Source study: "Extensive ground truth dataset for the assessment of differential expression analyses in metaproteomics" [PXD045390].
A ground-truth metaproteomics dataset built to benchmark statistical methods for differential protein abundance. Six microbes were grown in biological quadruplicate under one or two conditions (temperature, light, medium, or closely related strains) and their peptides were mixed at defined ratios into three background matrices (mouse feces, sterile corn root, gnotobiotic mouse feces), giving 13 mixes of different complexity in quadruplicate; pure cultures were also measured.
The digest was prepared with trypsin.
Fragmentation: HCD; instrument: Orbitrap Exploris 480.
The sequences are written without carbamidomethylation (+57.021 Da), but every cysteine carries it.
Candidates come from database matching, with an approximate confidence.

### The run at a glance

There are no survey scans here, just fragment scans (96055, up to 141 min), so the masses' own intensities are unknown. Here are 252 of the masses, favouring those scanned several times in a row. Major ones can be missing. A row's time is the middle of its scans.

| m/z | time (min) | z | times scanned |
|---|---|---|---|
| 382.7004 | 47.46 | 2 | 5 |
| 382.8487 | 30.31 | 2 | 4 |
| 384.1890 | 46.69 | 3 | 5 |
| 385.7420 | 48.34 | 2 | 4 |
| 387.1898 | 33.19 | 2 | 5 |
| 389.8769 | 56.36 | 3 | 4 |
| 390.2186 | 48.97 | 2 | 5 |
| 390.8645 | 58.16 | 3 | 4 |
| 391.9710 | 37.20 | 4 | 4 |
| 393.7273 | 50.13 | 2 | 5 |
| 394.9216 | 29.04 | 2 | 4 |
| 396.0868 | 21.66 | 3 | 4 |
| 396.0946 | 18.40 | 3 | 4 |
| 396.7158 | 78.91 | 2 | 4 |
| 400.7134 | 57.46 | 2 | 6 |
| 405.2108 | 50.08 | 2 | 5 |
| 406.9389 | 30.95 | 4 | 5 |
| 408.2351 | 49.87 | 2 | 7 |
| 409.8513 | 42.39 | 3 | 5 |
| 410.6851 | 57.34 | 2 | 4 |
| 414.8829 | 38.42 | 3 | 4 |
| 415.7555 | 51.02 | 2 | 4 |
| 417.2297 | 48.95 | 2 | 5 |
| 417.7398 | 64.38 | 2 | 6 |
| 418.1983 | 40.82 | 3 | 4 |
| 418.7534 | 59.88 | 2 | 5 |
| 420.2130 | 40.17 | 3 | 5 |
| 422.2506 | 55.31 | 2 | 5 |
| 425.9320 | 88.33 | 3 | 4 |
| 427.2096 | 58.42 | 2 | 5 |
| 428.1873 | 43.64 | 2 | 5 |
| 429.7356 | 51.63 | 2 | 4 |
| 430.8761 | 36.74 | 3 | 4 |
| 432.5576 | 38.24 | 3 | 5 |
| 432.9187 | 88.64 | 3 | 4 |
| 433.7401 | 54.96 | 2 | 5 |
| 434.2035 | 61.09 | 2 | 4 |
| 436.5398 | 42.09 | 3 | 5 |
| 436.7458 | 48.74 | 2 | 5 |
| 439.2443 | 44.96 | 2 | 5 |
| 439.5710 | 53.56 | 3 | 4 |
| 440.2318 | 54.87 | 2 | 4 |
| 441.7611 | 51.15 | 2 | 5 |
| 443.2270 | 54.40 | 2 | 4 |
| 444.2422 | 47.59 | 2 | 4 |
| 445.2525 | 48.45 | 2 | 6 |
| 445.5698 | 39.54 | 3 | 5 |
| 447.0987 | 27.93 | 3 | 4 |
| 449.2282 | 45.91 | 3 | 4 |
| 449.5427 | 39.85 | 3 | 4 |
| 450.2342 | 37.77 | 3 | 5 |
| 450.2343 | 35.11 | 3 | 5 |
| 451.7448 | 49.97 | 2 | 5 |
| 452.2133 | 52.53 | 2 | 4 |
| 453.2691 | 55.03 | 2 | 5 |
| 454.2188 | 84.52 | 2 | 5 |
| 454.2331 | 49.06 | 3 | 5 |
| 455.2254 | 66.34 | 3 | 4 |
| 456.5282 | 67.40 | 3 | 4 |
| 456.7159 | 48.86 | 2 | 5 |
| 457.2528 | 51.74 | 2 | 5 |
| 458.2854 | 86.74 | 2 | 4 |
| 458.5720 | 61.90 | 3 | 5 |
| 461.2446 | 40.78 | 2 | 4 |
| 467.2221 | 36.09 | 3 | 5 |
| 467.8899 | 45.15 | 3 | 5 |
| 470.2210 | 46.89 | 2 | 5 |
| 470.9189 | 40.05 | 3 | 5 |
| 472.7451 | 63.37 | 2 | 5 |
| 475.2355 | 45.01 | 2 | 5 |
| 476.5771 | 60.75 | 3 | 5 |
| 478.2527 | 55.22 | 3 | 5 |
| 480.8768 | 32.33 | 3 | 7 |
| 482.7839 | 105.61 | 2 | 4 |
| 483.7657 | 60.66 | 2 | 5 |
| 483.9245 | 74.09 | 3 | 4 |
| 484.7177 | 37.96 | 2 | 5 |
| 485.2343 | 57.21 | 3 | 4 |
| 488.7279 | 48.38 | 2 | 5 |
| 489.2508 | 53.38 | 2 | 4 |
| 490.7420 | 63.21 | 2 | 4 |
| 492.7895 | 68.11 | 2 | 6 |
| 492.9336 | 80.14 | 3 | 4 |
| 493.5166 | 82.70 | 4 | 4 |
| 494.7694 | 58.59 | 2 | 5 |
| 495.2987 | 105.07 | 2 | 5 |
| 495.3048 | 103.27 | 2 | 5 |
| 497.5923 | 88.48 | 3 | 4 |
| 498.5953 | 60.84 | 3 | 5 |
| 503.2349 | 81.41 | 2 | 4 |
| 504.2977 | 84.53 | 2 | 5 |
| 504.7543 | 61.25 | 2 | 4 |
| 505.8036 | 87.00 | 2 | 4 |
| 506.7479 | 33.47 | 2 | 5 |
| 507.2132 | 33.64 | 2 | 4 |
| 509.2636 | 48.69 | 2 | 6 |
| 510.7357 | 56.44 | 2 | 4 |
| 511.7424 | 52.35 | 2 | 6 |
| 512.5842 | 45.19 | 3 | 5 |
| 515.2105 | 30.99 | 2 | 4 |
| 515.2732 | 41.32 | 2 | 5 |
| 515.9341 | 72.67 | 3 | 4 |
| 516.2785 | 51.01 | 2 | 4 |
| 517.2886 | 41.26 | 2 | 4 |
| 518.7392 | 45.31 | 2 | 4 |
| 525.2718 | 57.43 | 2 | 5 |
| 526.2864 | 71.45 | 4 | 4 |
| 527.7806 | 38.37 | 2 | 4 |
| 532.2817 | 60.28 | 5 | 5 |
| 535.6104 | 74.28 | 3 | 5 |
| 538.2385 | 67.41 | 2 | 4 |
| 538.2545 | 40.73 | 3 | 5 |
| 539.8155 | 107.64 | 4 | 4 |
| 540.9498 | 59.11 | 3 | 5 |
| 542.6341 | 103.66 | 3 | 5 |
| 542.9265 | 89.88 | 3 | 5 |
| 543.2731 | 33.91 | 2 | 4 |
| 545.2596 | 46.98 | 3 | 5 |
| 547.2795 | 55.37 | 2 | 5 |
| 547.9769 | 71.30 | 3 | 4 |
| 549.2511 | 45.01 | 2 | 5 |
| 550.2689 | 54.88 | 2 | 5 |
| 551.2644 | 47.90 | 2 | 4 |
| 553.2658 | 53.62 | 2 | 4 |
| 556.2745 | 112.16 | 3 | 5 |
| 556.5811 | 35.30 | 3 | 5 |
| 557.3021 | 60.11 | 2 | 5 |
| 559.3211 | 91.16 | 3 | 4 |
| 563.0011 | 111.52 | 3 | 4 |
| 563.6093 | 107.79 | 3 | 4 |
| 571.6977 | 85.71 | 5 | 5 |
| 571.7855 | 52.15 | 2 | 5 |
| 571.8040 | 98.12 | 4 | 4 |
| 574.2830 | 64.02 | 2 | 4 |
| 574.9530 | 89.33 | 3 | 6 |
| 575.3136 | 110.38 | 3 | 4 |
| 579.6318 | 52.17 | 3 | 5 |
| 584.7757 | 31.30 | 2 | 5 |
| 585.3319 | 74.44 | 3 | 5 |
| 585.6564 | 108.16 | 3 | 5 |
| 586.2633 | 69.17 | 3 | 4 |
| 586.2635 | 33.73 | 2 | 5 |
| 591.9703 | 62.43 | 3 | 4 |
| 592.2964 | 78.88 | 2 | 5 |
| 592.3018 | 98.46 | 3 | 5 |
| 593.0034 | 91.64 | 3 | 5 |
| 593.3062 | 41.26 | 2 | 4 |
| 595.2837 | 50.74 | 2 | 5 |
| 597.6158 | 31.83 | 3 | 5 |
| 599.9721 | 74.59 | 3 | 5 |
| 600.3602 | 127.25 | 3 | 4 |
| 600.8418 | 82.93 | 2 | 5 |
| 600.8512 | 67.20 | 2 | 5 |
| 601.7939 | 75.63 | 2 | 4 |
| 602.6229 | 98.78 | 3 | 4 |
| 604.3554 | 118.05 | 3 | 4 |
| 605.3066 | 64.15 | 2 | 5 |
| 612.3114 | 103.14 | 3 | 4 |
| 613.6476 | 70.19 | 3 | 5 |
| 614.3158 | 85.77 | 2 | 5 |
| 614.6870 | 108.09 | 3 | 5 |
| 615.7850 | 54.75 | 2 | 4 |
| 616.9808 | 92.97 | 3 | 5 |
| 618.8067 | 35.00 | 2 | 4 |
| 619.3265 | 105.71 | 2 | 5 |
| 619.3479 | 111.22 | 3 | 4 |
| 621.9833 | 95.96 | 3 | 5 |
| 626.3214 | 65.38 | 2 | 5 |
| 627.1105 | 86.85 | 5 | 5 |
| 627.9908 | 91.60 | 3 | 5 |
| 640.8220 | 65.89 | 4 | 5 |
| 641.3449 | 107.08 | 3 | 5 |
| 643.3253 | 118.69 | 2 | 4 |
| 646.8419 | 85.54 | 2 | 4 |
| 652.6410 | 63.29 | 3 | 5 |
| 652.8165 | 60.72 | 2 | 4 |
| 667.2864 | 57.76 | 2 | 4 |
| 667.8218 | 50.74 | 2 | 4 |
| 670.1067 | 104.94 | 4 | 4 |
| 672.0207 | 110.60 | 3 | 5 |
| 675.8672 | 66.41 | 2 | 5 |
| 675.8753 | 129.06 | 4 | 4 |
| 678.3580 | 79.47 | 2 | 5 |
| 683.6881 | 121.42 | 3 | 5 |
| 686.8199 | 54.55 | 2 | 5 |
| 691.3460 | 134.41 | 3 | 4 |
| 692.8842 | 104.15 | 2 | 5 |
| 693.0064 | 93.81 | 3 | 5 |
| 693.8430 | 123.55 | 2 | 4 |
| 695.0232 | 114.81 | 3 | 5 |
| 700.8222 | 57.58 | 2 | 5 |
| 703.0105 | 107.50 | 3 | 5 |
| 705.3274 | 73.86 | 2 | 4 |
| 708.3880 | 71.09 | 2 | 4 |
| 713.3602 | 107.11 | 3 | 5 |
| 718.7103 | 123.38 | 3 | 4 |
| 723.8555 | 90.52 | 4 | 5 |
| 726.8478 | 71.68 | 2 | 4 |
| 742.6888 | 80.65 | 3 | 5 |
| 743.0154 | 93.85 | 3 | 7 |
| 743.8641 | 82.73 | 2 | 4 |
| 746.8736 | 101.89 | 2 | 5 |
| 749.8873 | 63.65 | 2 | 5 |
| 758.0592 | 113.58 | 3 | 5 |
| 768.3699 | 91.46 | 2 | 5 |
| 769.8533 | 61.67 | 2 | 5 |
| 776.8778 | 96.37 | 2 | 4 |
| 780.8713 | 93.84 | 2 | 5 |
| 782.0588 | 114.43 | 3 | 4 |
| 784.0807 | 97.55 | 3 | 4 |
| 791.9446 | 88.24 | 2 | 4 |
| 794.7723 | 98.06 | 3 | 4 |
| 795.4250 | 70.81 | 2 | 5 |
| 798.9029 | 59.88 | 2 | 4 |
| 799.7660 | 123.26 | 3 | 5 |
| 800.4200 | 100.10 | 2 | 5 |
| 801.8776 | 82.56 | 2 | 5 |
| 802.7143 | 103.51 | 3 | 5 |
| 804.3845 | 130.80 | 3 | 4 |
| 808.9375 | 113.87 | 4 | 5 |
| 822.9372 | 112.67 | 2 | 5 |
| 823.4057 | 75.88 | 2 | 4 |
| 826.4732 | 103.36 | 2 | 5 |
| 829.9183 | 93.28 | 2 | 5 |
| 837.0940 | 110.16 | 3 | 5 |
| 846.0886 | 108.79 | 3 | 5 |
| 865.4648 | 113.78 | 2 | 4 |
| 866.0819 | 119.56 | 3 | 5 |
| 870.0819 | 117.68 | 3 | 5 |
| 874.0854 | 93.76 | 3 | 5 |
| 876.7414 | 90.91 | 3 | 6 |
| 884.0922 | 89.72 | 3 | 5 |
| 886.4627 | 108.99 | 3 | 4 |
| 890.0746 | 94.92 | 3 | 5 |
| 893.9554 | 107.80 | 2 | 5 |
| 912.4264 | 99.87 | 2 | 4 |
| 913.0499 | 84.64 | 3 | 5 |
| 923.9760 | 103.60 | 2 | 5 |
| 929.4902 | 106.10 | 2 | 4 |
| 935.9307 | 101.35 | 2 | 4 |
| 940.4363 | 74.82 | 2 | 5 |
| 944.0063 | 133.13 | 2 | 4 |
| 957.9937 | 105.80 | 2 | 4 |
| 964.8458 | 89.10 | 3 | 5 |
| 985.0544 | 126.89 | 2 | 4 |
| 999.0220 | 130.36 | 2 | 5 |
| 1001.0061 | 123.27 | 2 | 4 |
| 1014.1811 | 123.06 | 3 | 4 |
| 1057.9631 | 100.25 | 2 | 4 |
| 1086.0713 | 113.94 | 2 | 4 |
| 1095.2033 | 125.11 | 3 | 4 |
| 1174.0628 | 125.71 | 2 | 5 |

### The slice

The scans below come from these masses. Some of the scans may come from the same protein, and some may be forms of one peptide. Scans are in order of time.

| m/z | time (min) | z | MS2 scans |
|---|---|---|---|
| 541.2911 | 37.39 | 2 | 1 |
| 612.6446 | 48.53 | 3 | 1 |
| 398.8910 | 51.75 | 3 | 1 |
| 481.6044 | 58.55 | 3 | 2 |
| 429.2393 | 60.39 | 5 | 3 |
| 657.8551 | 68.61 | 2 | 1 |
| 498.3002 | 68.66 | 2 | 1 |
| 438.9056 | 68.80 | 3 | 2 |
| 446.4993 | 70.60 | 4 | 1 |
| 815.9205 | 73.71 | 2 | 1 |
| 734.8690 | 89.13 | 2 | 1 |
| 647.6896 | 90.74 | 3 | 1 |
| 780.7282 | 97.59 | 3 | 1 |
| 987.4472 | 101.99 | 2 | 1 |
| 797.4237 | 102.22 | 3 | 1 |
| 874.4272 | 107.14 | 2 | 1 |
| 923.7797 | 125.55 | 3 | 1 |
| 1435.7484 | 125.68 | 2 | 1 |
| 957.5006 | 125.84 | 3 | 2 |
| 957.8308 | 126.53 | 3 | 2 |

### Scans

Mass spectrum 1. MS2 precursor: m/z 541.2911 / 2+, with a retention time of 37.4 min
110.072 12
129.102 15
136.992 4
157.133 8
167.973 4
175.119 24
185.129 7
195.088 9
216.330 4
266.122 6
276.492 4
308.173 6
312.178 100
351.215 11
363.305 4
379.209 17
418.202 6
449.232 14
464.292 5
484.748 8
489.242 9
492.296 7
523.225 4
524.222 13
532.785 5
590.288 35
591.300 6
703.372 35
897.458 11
Fragment ions: y1 = 175.119, y4 = 418.202, y5 = 489.242, y6 = 590.288, y7 = 703.372, y9 = 897.458, y9^2 = 449.232, y10^2 = 484.748, b2 = 185.129, b4 = 379.209, b5 = 492.296, a2 = 157.133, a4 = 351.215, p-NH3^2 = 532.785, int GH = 195.088, int AGH = 266.122, int GHL = 308.173, imm. H = 110.072
Likeliest peptide: LAGHLTAAGDR
Confidence in the match: very high, 99%

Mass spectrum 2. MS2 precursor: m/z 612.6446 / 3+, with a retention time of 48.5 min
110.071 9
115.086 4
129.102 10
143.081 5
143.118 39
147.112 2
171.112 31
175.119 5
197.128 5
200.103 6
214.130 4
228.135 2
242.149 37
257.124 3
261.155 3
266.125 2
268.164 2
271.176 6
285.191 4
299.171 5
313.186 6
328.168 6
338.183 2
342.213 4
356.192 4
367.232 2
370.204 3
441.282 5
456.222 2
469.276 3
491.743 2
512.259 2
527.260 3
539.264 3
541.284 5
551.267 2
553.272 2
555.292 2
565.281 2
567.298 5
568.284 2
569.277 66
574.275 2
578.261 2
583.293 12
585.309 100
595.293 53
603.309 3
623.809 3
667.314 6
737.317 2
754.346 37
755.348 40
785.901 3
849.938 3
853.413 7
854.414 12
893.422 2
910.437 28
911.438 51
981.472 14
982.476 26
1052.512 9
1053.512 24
Fragment ions: y1 = 147.112, y2 = 261.155, y14^2 = 785.901, y15^2 = 849.938, b2 = 266.125, b10^2 = 574.275, b11^2 = 623.809, y1-H2O = 129.102, imm. H = 110.071
Likeliest peptide: HQVVRPDADEVISENK
Confidence in the match: moderate, 65%
Probably mixed in: GIAAGVSNNTYR (2+), giving b2 = 171.112, y1 = 175.119, b3 = 242.149, b4 = 313.186, y2 = 338.183, b5 = 370.204, b6 = 469.276, y4 = 553.272, y5 = 667.314, y6 = 754.346, y7 = 853.413, y8 = 910.437, y9 = 981.472, y10 = 1052.512

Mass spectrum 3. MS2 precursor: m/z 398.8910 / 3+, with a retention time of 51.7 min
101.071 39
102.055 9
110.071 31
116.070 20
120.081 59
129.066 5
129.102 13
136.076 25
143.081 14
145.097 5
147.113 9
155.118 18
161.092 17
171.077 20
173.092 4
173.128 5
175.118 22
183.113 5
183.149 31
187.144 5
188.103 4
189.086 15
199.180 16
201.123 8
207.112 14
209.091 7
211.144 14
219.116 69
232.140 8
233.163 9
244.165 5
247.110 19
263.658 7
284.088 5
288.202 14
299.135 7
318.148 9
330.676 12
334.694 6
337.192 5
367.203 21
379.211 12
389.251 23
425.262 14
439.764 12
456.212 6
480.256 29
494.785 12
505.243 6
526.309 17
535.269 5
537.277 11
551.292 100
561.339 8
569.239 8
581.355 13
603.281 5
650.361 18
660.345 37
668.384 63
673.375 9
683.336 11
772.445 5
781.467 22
Fragment ions: y1 = 175.118, y2 = 288.202, y3 = 425.262, y5 = 581.355, y6 = 668.384, y6^2 = 334.694, y7 = 781.467, y8^2 = 439.764, b2 = 189.086, y9-H2O^2 = 494.785, b2-H2O = 171.077, b3-H2O = 299.135, a2 = 161.092, imm. Q = 101.071, imm. H = 110.071
Likeliest peptide: STQPLSGVHLR
Confidence in the match: very high, 99%

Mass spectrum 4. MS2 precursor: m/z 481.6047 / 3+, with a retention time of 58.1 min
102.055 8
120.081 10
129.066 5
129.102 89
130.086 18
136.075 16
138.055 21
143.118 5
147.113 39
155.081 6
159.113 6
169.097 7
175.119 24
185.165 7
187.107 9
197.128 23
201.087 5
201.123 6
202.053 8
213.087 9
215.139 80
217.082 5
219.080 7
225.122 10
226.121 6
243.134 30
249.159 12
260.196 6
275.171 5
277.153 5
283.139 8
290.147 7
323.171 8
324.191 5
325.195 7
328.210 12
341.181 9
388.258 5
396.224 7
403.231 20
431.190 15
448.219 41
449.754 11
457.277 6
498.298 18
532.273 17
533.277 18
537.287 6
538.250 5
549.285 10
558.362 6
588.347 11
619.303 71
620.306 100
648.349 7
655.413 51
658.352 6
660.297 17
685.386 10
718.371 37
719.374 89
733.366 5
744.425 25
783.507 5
Fragment ions: y1 = 147.113, y2 = 260.196, y5 = 558.362, y6 = 655.413, y6^2 = 328.210, y7 = 783.507, y9^2 = 498.298, b4 = 448.219, b6 = 660.297, y1-H2O = 129.102, y1-NH3 = 130.086, b2-NH3 = 169.097, b4-NH3 = 431.190, int PAN = 283.139, int PDK = 341.181, int PANL = 396.224, imm. F = 120.081
Likeliest peptide: KGFDPDKPANLLK
Confidence in the match: very high, 99%
Probably mixed in: EIVSELDR (2+), giving y1 = 175.119, b2 = 243.134, y2 = 290.147, y3 = 403.231, y4 = 532.273, y5 = 619.303, y6 = 718.371

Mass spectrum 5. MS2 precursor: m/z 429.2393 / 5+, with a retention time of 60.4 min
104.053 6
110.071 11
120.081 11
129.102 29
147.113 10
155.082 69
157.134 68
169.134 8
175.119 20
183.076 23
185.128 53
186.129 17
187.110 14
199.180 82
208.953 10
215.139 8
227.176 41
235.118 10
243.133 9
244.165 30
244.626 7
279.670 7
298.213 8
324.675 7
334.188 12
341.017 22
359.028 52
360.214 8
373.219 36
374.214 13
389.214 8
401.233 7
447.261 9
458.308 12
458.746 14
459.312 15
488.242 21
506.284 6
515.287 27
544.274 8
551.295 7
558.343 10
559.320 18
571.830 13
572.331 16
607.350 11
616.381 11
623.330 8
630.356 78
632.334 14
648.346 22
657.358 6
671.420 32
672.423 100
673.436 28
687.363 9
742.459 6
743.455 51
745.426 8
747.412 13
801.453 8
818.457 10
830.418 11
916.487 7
Fragment ions: -
Likeliest peptide: no confident match

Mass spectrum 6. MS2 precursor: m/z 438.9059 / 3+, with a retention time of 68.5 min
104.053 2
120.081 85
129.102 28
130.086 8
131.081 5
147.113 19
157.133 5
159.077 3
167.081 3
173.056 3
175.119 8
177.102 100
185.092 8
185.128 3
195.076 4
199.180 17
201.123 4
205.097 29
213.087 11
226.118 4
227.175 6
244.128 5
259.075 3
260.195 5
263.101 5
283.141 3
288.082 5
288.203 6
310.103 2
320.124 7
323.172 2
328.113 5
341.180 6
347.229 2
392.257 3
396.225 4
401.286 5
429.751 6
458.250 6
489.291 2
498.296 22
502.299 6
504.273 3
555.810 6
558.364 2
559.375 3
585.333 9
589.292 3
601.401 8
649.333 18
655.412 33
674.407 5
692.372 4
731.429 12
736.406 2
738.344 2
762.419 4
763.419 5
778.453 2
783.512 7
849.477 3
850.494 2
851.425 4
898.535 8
Relative to scan 4, the neutral mass is about 128.10 Da lighter. Shared peaks include that scan's y1, y2, y5, y6, y7 and y9^2. Shifted by that mass: scan 4's b4 to 320.124 (b3 here).
Fragment ions: y1 = 147.113, y2 = 260.195, y5 = 558.364, y6 = 655.412, y7 = 783.512, y7^2 = 392.257, y8 = 898.535, y9^2 = 498.296, y10^2 = 555.810, b2 = 205.097, b3 = 320.124, y1-H2O = 129.102, y1-NH3 = 130.086, y9-H2O^2 = 489.291, a2 = 177.102, int DP-CO = 185.092, int LL-CO = 199.180, int DP = 213.087, int LL = 227.175, int DK = 244.128, int FD = 263.101, int PAN = 283.141, int DPD = 328.113, int PDK = 341.180, int PANL = 396.225, imm. F = 120.081
Likeliest peptide: GFDPDKPANLLK
Confidence in the match: very high, 99%

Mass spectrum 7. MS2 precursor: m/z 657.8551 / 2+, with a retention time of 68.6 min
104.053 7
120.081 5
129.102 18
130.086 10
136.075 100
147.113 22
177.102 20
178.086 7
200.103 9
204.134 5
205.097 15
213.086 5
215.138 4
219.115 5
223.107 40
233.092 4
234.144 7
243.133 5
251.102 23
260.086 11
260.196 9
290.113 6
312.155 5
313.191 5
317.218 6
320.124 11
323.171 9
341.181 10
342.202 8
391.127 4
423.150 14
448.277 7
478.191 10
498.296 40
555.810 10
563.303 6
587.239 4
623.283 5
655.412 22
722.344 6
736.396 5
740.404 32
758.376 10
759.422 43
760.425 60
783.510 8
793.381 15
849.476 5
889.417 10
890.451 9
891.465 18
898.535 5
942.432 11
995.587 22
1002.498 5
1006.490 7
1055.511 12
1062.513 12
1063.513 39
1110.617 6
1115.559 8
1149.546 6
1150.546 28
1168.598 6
The same neutral mass as scan 6, at another charge and at about the same time. Recurring here: scan 6's b3, y1, y2, y6, y7, y8, y9^2 and y10^2.
Fragment ions: y1 = 147.113, y2 = 260.196, y6 = 655.412, y7 = 783.510, y8 = 898.535, y9 = 995.587, y9^2 = 498.296, y10 = 1110.617, y10^2 = 555.810, b2 = 205.097, b3 = 320.124, b9 = 942.432, b10 = 1055.511, b11 = 1168.598, y1-H2O = 129.102, y1-NH3 = 130.086, a2 = 177.102, int PDK = 341.181, imm. F = 120.081
Likeliest peptide: GFDPDKPANLLK
Confidence in the match: very high, 99%
Probably mixed in: YSGDMPVDTLSK (2+), giving y2 = 234.144, b2 = 251.102, b4 = 423.150, y4 = 448.277, y5 = 563.303, y7 = 759.422, y10 = 1062.513, y11 = 1149.546

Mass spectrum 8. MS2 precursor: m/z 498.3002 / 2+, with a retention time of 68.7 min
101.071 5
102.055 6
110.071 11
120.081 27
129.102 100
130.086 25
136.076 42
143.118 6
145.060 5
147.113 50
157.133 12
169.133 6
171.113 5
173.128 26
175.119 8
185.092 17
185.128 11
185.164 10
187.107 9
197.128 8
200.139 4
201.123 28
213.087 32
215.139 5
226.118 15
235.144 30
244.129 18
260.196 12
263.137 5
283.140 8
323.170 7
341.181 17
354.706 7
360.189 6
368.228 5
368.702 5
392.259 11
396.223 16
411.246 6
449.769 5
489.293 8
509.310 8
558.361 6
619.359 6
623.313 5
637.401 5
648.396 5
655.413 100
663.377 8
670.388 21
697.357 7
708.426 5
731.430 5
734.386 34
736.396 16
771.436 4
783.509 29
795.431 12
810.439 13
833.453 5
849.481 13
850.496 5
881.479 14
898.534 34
Relative to scan 7, this peptide measures about 319.11 Da lighter. Recurring here: scan 7's y1, y2, y6, y7 and y8. Shifted by that mass: scan 7's b9 to 623.313 (b6 here), b10 to 736.396 (b7 here), b11 to 849.481 (b8 here).
Fragment ions: y1 = 147.113, y2 = 260.196, y5 = 558.361, y6 = 655.413, y7 = 783.509, y7^2 = 392.259, y8 = 898.534, y8^2 = 449.769, b2 = 213.087, b3 = 341.181, b6 = 623.313, b7 = 736.396, b7^2 = 368.702, b8 = 849.481, y1-H2O = 129.102, y1-NH3 = 130.086, b3-H2O = 323.170, b7-NH3^2 = 360.189, a2 = 185.092, p-H2O^2 = 489.293, int PAN = 283.140, int PANL = 396.223, int PANLL = 509.310
Likeliest peptide: PDKPANLLK
Confidence in the match: very high, 99%

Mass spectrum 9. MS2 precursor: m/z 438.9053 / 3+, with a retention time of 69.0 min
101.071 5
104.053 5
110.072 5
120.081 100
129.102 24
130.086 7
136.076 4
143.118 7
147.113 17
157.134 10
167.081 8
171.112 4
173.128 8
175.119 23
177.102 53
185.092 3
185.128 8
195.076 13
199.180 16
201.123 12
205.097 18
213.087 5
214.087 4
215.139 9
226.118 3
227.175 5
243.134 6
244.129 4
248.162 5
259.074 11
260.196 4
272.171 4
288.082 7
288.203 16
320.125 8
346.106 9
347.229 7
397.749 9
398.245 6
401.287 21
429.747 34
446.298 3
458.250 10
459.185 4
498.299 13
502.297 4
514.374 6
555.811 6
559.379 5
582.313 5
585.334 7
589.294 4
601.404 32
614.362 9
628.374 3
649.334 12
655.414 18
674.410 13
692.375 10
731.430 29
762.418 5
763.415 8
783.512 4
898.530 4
The same neutral mass as scan 7, in a different charge state and at about the same time. Shared peaks include scan 7's b3, y1, y2, y6, y7, y8, y9^2 and y10^2.
Fragment ions: y1 = 147.113, y2 = 260.196, y6 = 655.414, y7 = 783.512, y8 = 898.530, y9^2 = 498.299, y10^2 = 555.811, b2 = 205.097, b3 = 320.125, y1-H2O = 129.102, y1-NH3 = 130.086, a2 = 177.102, imm. F = 120.081
Likeliest peptide: GFDPDKPANLLK
Confidence in the match: very high, 99%

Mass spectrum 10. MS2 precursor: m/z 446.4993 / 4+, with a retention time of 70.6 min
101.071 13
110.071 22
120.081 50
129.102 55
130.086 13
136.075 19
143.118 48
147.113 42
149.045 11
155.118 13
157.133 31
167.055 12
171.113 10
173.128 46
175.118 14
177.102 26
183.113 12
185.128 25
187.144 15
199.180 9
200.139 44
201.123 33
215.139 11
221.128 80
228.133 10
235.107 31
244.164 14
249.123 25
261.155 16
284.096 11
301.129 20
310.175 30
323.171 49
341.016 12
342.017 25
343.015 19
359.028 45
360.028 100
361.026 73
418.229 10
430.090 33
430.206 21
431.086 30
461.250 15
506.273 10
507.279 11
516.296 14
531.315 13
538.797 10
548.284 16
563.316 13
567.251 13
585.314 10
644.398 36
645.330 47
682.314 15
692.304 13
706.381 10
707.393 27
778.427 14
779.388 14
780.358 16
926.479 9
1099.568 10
Fragment ions: y1 = 147.113, y2 = 310.175, y9 = 1099.568, y13^2 = 778.427, b2 = 228.133, y1-H2O = 129.102, y1-NH3 = 130.086, a2 = 200.139, imm. Q = 101.071, imm. H = 110.071, imm. Y = 136.075
Likeliest peptide: NITVQKPDIIHVDYK
Confidence in the match: high, 90%

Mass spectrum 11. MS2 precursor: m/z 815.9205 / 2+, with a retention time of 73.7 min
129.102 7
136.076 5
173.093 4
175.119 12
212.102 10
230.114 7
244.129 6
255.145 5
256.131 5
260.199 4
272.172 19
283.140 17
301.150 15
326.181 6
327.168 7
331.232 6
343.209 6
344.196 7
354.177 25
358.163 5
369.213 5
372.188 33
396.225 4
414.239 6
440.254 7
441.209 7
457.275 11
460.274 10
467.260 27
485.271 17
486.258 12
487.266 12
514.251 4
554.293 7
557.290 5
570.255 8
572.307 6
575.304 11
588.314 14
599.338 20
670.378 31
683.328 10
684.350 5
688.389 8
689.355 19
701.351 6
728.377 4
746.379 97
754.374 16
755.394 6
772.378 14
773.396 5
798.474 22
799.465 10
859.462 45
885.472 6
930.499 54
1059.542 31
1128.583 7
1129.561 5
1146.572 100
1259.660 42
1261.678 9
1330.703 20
Fragment ions: y1 = 175.119, y2 = 272.172, y3 = 343.209, y5 = 487.266, y6 = 588.314, y7 = 689.355, y8 = 746.379, y9 = 859.462, y10 = 930.499, y11 = 1059.542, y12 = 1146.572, y13 = 1259.660, y14 = 1330.703, b3 = 230.114, b4 = 301.150, b5 = 372.188, b6 = 485.271, b7 = 572.307, b8 = 701.351, b9 = 772.378, b10 = 885.472, y2-NH3 = 255.145, y3-NH3 = 326.181, b3-H2O = 212.102, b4-H2O = 283.140, b5-H2O = 354.177, b6-H2O = 467.260, b7-H2O = 554.293, b8-H2O = 683.328, b9-H2O = 754.374, a6 = 457.275, int TA = 173.093, int TAA = 244.129, int SAP = 256.131
Likeliest peptide: AGTAALSEALGTTGSAPR
Confidence in the match: very high, 99%

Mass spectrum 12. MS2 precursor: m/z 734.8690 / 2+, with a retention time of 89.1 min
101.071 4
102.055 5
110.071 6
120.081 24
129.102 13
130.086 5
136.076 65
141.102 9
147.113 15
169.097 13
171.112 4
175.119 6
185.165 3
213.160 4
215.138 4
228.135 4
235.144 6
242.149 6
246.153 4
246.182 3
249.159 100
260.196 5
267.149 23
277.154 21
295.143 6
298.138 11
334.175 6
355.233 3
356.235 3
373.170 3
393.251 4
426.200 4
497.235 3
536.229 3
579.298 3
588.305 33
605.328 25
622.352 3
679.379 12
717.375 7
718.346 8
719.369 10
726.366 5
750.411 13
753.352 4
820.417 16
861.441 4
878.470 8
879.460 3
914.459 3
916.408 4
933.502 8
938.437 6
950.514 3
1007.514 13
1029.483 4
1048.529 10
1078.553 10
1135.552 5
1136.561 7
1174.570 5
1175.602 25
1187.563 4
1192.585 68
Fragment ions: y1 = 147.113, y2 = 246.182, y3 = 393.251, y5 = 605.328, y6 = 719.369, y7 = 820.417, y8 = 933.502, y9 = 1048.529, y10 = 1135.552, y11 = 1192.585, b2 = 277.154, b3 = 334.175, b5 = 536.229, y1-H2O = 129.102, y1-NH3 = 130.086, y5-NH3 = 588.305, y11-H2O = 1174.570, a2 = 249.159, int IG = 171.112, int LT = 215.138, int IGSD = 373.170, imm. F = 120.081, imm. Y = 136.076
Likeliest peptide: YIGSDLTNPDFVK
Confidence in the match: very high, 99%

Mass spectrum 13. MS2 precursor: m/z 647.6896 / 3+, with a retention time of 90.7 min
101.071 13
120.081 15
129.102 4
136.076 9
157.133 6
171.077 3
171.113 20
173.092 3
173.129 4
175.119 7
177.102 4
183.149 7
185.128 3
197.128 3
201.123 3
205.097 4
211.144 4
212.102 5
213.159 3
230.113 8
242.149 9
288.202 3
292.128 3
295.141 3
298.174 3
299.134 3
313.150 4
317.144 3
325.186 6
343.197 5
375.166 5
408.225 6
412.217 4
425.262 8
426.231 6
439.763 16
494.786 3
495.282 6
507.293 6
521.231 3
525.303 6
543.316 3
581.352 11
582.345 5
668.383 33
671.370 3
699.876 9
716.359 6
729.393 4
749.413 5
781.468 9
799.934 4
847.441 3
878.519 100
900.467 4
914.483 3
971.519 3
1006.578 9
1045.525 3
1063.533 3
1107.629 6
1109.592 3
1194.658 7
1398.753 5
Relative to scan 3, the neutral mass is about 746.40 Da heavier. Shared peaks include scan 3's y1, y2, y3, y5, y6, y7 and y8^2.
Fragment ions: y1 = 175.119, y2 = 288.202, y3 = 425.262, y5 = 581.352, y6 = 668.383, y7 = 781.468, y8 = 878.519, y8^2 = 439.763, y9 = 1006.578, y10 = 1107.629, y11 = 1194.658, y12^2 = 671.370, y13 = 1398.753, y13^2 = 699.876, y14^2 = 749.413, y15^2 = 799.934, y18^2 = 914.483, b2 = 171.113, b3 = 242.149, b4 = 343.197, b6 = 543.316, b11 = 1063.533, y9-H2O^2 = 494.786, y9-NH3^2 = 495.282, b4-H2O = 325.186, b5-H2O = 426.231, b6-H2O = 525.303, b8-H2O = 729.393, b11-H2O = 1045.525, int AT = 173.092, int TV-CO = 173.129, int GF-CO = 177.102, int PL-CO = 183.149, int TV = 201.123, int GF = 205.097, int PL = 211.144, int TQ-H2O = 212.102, int TQ = 230.113, int GFS = 292.128, int PLS = 298.174, int STQ-H2O = 299.134, int STQ = 317.144, imm. Q = 101.071, imm. F = 120.081
Likeliest peptide: LGATTVGFSTQPLSGVHLR
Confidence in the match: very high, 99%

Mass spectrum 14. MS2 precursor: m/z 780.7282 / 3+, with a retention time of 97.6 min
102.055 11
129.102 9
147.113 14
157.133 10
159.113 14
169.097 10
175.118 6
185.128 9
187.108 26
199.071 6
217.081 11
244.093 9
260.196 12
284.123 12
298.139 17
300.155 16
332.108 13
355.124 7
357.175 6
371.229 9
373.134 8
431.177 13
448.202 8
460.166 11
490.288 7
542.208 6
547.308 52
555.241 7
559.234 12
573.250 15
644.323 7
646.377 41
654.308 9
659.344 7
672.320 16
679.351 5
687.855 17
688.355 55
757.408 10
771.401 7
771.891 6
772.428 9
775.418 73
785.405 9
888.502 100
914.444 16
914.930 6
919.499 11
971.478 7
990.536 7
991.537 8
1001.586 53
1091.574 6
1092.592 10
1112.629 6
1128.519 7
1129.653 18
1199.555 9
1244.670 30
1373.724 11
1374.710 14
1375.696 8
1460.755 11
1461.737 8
Fragment ions: y1 = 175.118, y9 = 1128.519, y10 = 1199.555, b2 = 185.128, b3 = 300.155, b9 = 914.444, b13 = 1374.710, a2 = 157.133, imm. E = 102.055
Likeliest peptide: LADVLESEGLIAYADNPQHQR selected as M+1
Confidence in the match: low, 60%
Could also be: DGAGGQQVSATLHMRTGPSRWK - very low, 5%
More than one peptide fits the precursor and some of the fragments.

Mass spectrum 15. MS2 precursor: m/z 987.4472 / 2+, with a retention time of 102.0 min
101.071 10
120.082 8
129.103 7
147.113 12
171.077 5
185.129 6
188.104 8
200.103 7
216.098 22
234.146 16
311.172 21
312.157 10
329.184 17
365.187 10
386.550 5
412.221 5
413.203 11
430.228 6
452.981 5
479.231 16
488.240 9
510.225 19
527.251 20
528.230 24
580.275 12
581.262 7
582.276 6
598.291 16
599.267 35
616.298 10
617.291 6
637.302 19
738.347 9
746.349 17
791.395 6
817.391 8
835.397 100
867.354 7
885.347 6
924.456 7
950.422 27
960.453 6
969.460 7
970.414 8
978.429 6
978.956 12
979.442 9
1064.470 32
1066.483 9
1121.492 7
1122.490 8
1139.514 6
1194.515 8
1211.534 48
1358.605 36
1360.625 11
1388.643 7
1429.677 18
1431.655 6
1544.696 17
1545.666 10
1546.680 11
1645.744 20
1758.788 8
Fragment ions: y1 = 147.113, y2 = 234.146, y3 = 365.187, y4 = 479.231, y5 = 580.275, y6 = 637.302, y7 = 738.347, y8 = 835.397, y9 = 950.422, y10 = 1064.470, y11 = 1211.534, y12 = 1358.605, y14 = 1544.696, y15 = 1645.744, y16 = 1758.788, b2 = 216.098, b3 = 329.184, b4 = 430.228, b6 = 616.298, b10 = 1139.514, y1-H2O = 129.103, y8-H2O = 817.391, y11-NH3 = 1194.515, b3-H2O = 311.172, b3-NH3 = 312.157, b4-H2O = 412.221, b4-NH3 = 413.203, b5-H2O = 527.251, b5-NH3 = 528.230, b6-H2O = 598.291, b6-NH3 = 599.267, b7-NH3 = 746.349, b10-H2O = 1121.492, b10-NH3 = 1122.490, a1 = 101.071, a2 = 188.104, p-H2O^2 = 978.429, imm. F = 120.082
Likeliest peptide: QSLTDAFFNDPTGTNMSK
Confidence in the match: very high, 99%

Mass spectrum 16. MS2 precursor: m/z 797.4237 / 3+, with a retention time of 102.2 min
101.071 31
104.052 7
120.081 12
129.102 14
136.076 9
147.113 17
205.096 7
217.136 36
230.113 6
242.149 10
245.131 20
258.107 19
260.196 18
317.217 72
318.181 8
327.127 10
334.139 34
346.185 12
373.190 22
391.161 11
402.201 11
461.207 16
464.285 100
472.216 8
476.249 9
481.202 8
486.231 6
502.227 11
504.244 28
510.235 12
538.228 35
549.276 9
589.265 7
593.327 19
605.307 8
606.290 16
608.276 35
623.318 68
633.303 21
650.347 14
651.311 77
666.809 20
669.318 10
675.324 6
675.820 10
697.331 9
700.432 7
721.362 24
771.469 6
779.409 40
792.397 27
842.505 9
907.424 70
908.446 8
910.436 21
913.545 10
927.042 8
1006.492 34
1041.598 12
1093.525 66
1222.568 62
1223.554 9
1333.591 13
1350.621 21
Fragment ions: y1 = 147.113, y7 = 700.432, y8 = 771.469, y9 = 842.505, y10 = 913.545, y11 = 1041.598, b4 = 472.216, b6 = 697.331, b8 = 910.436, b9^2 = 504.244, b12^2 = 675.324, y1-H2O = 129.102, b12-NH3^2 = 666.809, imm. Q = 101.071
Likeliest peptide: RAEDPQVNPDNIQAAAAILANAK
Confidence in the match: high, 90%
Probably mixed in: MLQESVDALFDNGR (2+), giving b2 = 245.131, y3 = 346.185, b3 = 373.190, y4 = 461.207, b5 = 589.265, y5 = 608.276, y6 = 721.362, y7 = 792.397, y8 = 907.424, y9 = 1006.492, y10 = 1093.525, y11 = 1222.568, y12 = 1350.621

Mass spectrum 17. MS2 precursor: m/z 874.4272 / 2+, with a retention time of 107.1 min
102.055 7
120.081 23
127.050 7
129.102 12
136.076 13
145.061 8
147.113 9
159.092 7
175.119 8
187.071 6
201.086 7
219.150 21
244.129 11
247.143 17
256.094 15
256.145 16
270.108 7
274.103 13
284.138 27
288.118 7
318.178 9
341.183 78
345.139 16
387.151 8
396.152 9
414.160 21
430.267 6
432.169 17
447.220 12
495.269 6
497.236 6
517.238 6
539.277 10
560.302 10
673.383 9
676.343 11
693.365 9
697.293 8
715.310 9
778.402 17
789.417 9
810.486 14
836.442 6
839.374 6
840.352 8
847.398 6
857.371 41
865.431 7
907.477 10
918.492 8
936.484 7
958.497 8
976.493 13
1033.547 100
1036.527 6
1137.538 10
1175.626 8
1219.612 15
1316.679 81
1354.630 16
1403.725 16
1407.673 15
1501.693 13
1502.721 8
Fragment ions: y3 = 244.129, y4 = 341.183, y6 = 539.277, y7 = 676.343, y8 = 789.417, y9 = 936.484, y10 = 1033.547, y11 = 1219.612, y12 = 1316.679, y13 = 1403.725, b2 = 145.061, b3 = 274.103, b4 = 345.139, b5 = 432.169, b7 = 715.310, b13 = 1407.673, y9-H2O = 918.492, y13-H2O^2 = 693.365, b2-H2O = 127.050, b3-H2O = 256.094, b5-H2O = 414.160, b7-H2O = 697.293, p-H2O^2 = 865.431, int EA = 201.086, int PW-CO = 256.145, int SEA-H2O = 270.108, int PW = 284.138, int SEA = 288.118, int PFIH = 495.269, int PWPFIH = 778.402, imm. E = 102.055, imm. F = 120.081, imm. W = 159.092
Likeliest peptide: GSEASPWPFIHPTPPAG
Confidence in the match: very high, 99%

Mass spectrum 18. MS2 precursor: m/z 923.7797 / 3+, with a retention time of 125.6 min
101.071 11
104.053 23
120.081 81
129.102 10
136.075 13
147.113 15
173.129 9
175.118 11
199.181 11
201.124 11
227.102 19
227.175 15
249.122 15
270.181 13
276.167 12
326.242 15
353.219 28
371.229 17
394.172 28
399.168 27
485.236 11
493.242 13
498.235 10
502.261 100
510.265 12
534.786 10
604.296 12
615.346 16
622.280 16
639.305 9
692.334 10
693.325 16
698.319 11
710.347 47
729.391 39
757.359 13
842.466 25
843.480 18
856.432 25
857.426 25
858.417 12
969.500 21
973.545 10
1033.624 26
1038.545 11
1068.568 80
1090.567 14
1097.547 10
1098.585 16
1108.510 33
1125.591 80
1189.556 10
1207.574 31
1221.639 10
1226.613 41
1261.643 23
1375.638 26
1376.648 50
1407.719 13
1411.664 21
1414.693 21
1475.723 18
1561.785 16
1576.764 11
Fragment ions: y1 = 175.118, y2 = 276.167, y4 = 502.261, y5 = 615.346, y6 = 729.391, y7 = 842.466, y9 = 1068.568, y9^2 = 534.786, y10 = 1125.591, y13 = 1414.693, y14 = 1561.785, b6 = 510.265, b7 = 639.305, b8 = 710.347, b11 = 1108.510, b12 = 1207.574, b14 = 1411.664, y4-NH3 = 485.236, b5-NH3 = 394.172, b6-NH3 = 493.242, b7-NH3 = 622.280, b8-H2O = 692.334, b8-NH3 = 693.325, b12-H2O = 1189.556, a1 = 101.071, int PE = 227.102, int PWD = 399.168, int PWDV = 498.235, imm. M = 104.053, imm. F = 120.081
Likeliest peptide: QGPGAVEAPWDVFGMTGPELNLPETR selected as M+1
Confidence in the match: very high, 99%

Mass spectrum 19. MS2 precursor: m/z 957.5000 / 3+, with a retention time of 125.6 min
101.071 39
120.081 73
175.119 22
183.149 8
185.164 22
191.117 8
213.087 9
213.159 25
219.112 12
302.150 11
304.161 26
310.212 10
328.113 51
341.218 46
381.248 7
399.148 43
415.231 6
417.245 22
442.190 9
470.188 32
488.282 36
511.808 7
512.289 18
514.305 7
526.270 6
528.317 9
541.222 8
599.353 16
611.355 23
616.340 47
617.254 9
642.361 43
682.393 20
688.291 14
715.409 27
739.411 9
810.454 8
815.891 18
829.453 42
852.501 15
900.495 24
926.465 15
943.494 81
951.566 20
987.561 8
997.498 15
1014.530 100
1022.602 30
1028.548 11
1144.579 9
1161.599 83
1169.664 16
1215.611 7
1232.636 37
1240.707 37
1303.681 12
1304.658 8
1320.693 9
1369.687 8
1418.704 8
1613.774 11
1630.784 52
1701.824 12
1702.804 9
Fragment ions: y1 = 175.119, y2 = 304.161, y3 = 417.245, y4 = 488.282, y5 = 616.340, y6 = 715.409, y7 = 829.453, y7^2 = 415.231, y8 = 943.494, y9 = 1014.530, y10 = 1161.599, y11 = 1232.636, y12 = 1303.681, y13 = 1418.704, y15 = 1630.784, y15^2 = 815.891, y16 = 1701.824, b2 = 213.159, b3 = 341.218, b6 = 642.361, b7 = 739.411, b8 = 852.501, b9 = 951.566, b10 = 1022.602, b11 = 1169.664, b12 = 1240.707, y8-NH3 = 926.465, y9-NH3 = 997.498, y10-NH3 = 1144.579, y11-NH3 = 1215.611, a2 = 185.164, int AF-CO = 191.117, int PD = 213.087, int AF = 219.112, int PGF = 302.150, int PIV = 310.212, int PDD = 328.113, int PIVA = 381.248, int APDD = 399.148, int PDDAA = 470.188, int PGFPI = 512.289, int PIVAF = 528.317, int PIVAFA = 599.353, int PGFPIV = 611.355, int PDDAAF = 617.254, imm. Q = 101.071, imm. F = 120.081
Likeliest peptide: LVQPGFPIVAFAPDDAAFANNVQALER
Confidence in the match: very high, 99%

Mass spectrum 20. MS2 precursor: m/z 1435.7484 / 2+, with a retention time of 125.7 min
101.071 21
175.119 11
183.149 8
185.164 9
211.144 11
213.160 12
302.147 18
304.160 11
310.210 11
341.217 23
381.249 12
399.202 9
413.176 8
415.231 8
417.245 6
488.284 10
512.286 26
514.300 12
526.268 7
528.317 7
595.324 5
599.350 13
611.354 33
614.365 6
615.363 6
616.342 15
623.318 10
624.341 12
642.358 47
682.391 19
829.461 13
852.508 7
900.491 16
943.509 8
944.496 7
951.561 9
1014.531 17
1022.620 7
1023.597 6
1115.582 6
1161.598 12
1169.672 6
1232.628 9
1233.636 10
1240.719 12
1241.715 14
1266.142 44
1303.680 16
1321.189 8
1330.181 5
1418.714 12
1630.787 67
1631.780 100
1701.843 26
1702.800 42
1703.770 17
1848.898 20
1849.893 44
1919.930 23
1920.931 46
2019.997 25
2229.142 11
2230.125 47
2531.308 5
The same neutral mass as scan 19, at another charge and at about the same time. The peaks in common include scan 19's y8, y9, y10, y11, y12, y13, y15 and y16.
Fragment ions: y1 = 175.119, y2 = 304.160, y3 = 417.245, y4 = 488.284, y5 = 616.342, y7 = 829.461, y8 = 943.509, y9 = 1014.531, y10 = 1161.598, y11 = 1232.628, y12 = 1303.680, y13 = 1418.714, y15 = 1630.787, y16 = 1701.843, y17 = 1848.898, y18 = 1919.930, y21 = 2229.142, b2 = 213.160, b3 = 341.217, b6 = 642.358, b8 = 852.508, b9 = 951.561, b10 = 1022.620, b11 = 1169.672, b12 = 1240.719, b6-H2O = 624.341, a2 = 185.164, a6 = 614.365, int PIV = 310.210, int PIVA = 381.249, int PGFP = 399.202, int PGFPI = 512.286, int PIVAF = 528.317, int PGFPIV = 611.354, imm. Q = 101.071, y11 isotope = 1233.636, b12 isotope = 1241.715, y15 isotope = 1631.780, y17 isotope = 1849.893, y18 isotope = 1920.931
Likeliest peptide: LVQPGFPIVAFAPDDAAFANNVQALER
Confidence in the match: very high, 99%

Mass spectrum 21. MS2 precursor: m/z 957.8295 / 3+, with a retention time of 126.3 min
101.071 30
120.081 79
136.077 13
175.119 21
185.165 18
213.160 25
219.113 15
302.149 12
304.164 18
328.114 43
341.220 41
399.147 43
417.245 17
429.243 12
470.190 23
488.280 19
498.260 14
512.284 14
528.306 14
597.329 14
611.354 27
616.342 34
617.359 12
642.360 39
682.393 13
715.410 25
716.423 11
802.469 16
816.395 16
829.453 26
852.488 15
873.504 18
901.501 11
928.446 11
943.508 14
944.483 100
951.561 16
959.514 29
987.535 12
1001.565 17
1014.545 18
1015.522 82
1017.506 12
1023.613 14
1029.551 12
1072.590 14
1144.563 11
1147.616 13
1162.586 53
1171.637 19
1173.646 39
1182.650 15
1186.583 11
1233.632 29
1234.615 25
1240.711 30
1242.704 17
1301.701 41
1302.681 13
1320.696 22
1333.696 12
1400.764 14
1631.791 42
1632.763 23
Relative to scan 20, the neutral mass is about 0.98 Da heavier. Shared peaks include scan 20's b9, b12, y1, y2, y3, y4, y5 and y7. Shifted by that mass: that scan's y8 to 944.483, y9 to 1015.522, y10 to 1162.586, y11 to 1233.632, y15 to 1631.791.
Fragment ions: y1 = 175.119, y2 = 304.164, y3 = 417.245, y4 = 488.280, y5 = 616.342, y6 = 715.410, y7 = 829.453, y8 = 944.483, y9 = 1015.522, y10 = 1162.586, y11 = 1233.632, y15 = 1631.791, y15^2 = 816.395, b2 = 213.160, b3 = 341.220, b6 = 642.360, b8 = 852.488, b9 = 951.561, b12 = 1240.711, y10-H2O = 1144.563, a2 = 185.165, int AF = 219.113, int PGF = 302.149, int PDD = 328.114, int PDDAA = 470.190, int PGFPI = 512.284, int PGFPIV = 611.354, imm. Q = 101.071, imm. F = 120.081
Likeliest peptide: LVQPGFPIVAFAPDDAAFAN[Deamidated]NVQALER
Confidence in the match: high, 95%

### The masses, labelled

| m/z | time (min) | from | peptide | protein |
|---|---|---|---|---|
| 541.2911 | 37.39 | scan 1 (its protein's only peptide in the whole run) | LAGHLTAAGDR | MarR family transcriptional regulator (Q1MLR4) (rests on one peptide) |
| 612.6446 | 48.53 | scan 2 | HQVVRPDADEVISENK (uncertain) | Conserved hypothetical exported protein (Q1MBN6), if the peptide is right |
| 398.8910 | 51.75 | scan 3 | STQPLSGVHLR | Aminotransferase (Q1MAF2) |
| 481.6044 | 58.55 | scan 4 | KGFDPDKPANLLK | Aminotransferase (Q1MAF2) |
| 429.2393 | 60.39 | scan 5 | not assigned | - |
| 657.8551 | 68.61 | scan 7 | GFDPDKPANLLK | Aminotransferase (Q1MAF2) |
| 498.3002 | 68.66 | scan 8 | PDKPANLLK | Aminotransferase (Q1MAF2) |
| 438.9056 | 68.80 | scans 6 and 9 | GFDPDKPANLLK | Aminotransferase (Q1MAF2) |
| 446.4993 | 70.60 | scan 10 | NITVQKPDIIHVDYK | Conserved hypothetical exported protein (Q1MBN6) |
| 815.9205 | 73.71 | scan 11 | AGTAALSEALGTTGSAPR | Acetolactate synthase subunit (Q1M876) |
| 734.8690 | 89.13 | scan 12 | YIGSDLTNPDFVK | Acetolactate synthase subunit (Q1M876) |
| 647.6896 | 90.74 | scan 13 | LGATTVGFSTQPLSGVHLR | Aminotransferase (Q1MAF2) |
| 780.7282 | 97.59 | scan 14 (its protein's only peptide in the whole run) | LADVLESEGLIAYADNPQHQR selected as M+1 (uncertain) | MarR family transcriptional regulator (Q1MLR4), if the peptide is right (rests on one peptide) |
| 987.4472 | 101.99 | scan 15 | QSLTDAFFNDPTGTNMSK | Conserved hypothetical exported protein (Q1MBN6) |
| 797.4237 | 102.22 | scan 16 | RAEDPQVNPDNIQAAAAILANAK | Acetolactate synthase subunit (Q1M876) |
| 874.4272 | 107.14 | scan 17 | GSEASPWPFIHPTPPAG | Acetolactate synthase subunit (Q1M876) |
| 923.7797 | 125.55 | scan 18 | QGPGAVEAPWDVFGMTGPELNLPETR selected as M+1 | Acetolactate synthase subunit (Q1M876) |
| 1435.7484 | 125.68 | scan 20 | LVQPGFPIVAFAPDDAAFANNVQALER | Aminotransferase (Q1MAF2) |
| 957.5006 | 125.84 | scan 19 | LVQPGFPIVAFAPDDAAFANNVQALER | Aminotransferase (Q1MAF2) |
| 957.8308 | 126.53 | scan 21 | LVQPGFPIVAFAPDDAAFAN[Deamidated]NVQALER | Aminotransferase (Q1MAF2) |

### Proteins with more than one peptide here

- Scans 3, 4, 6, 7, 8, 9, 13, 19, 20 and 21: 6 peptides of Aminotransferase (RL4603, Q1MAF2, Rhizobium johnstonii). These scans cover residues 249-275, 279-297 and 326-338 of its 343 residues.
- Scans 10 and 15: 2 peptides of Conserved hypothetical exported protein (RL4158, Q1MBN6, Rhizobium johnstonii). These scans cover residues 101-115 and 186-203 of its 213 residues. Scan 2 may belong here too.
- Scans 11, 12, 16, 17 and 18: 5 peptides of Acetolactate synthase subunit (pRL100055, Q1M876, Rhizobium johnstonii). These scans cover residues 163-211, 320-337, 477-489 and 530-546 of its 546 residues.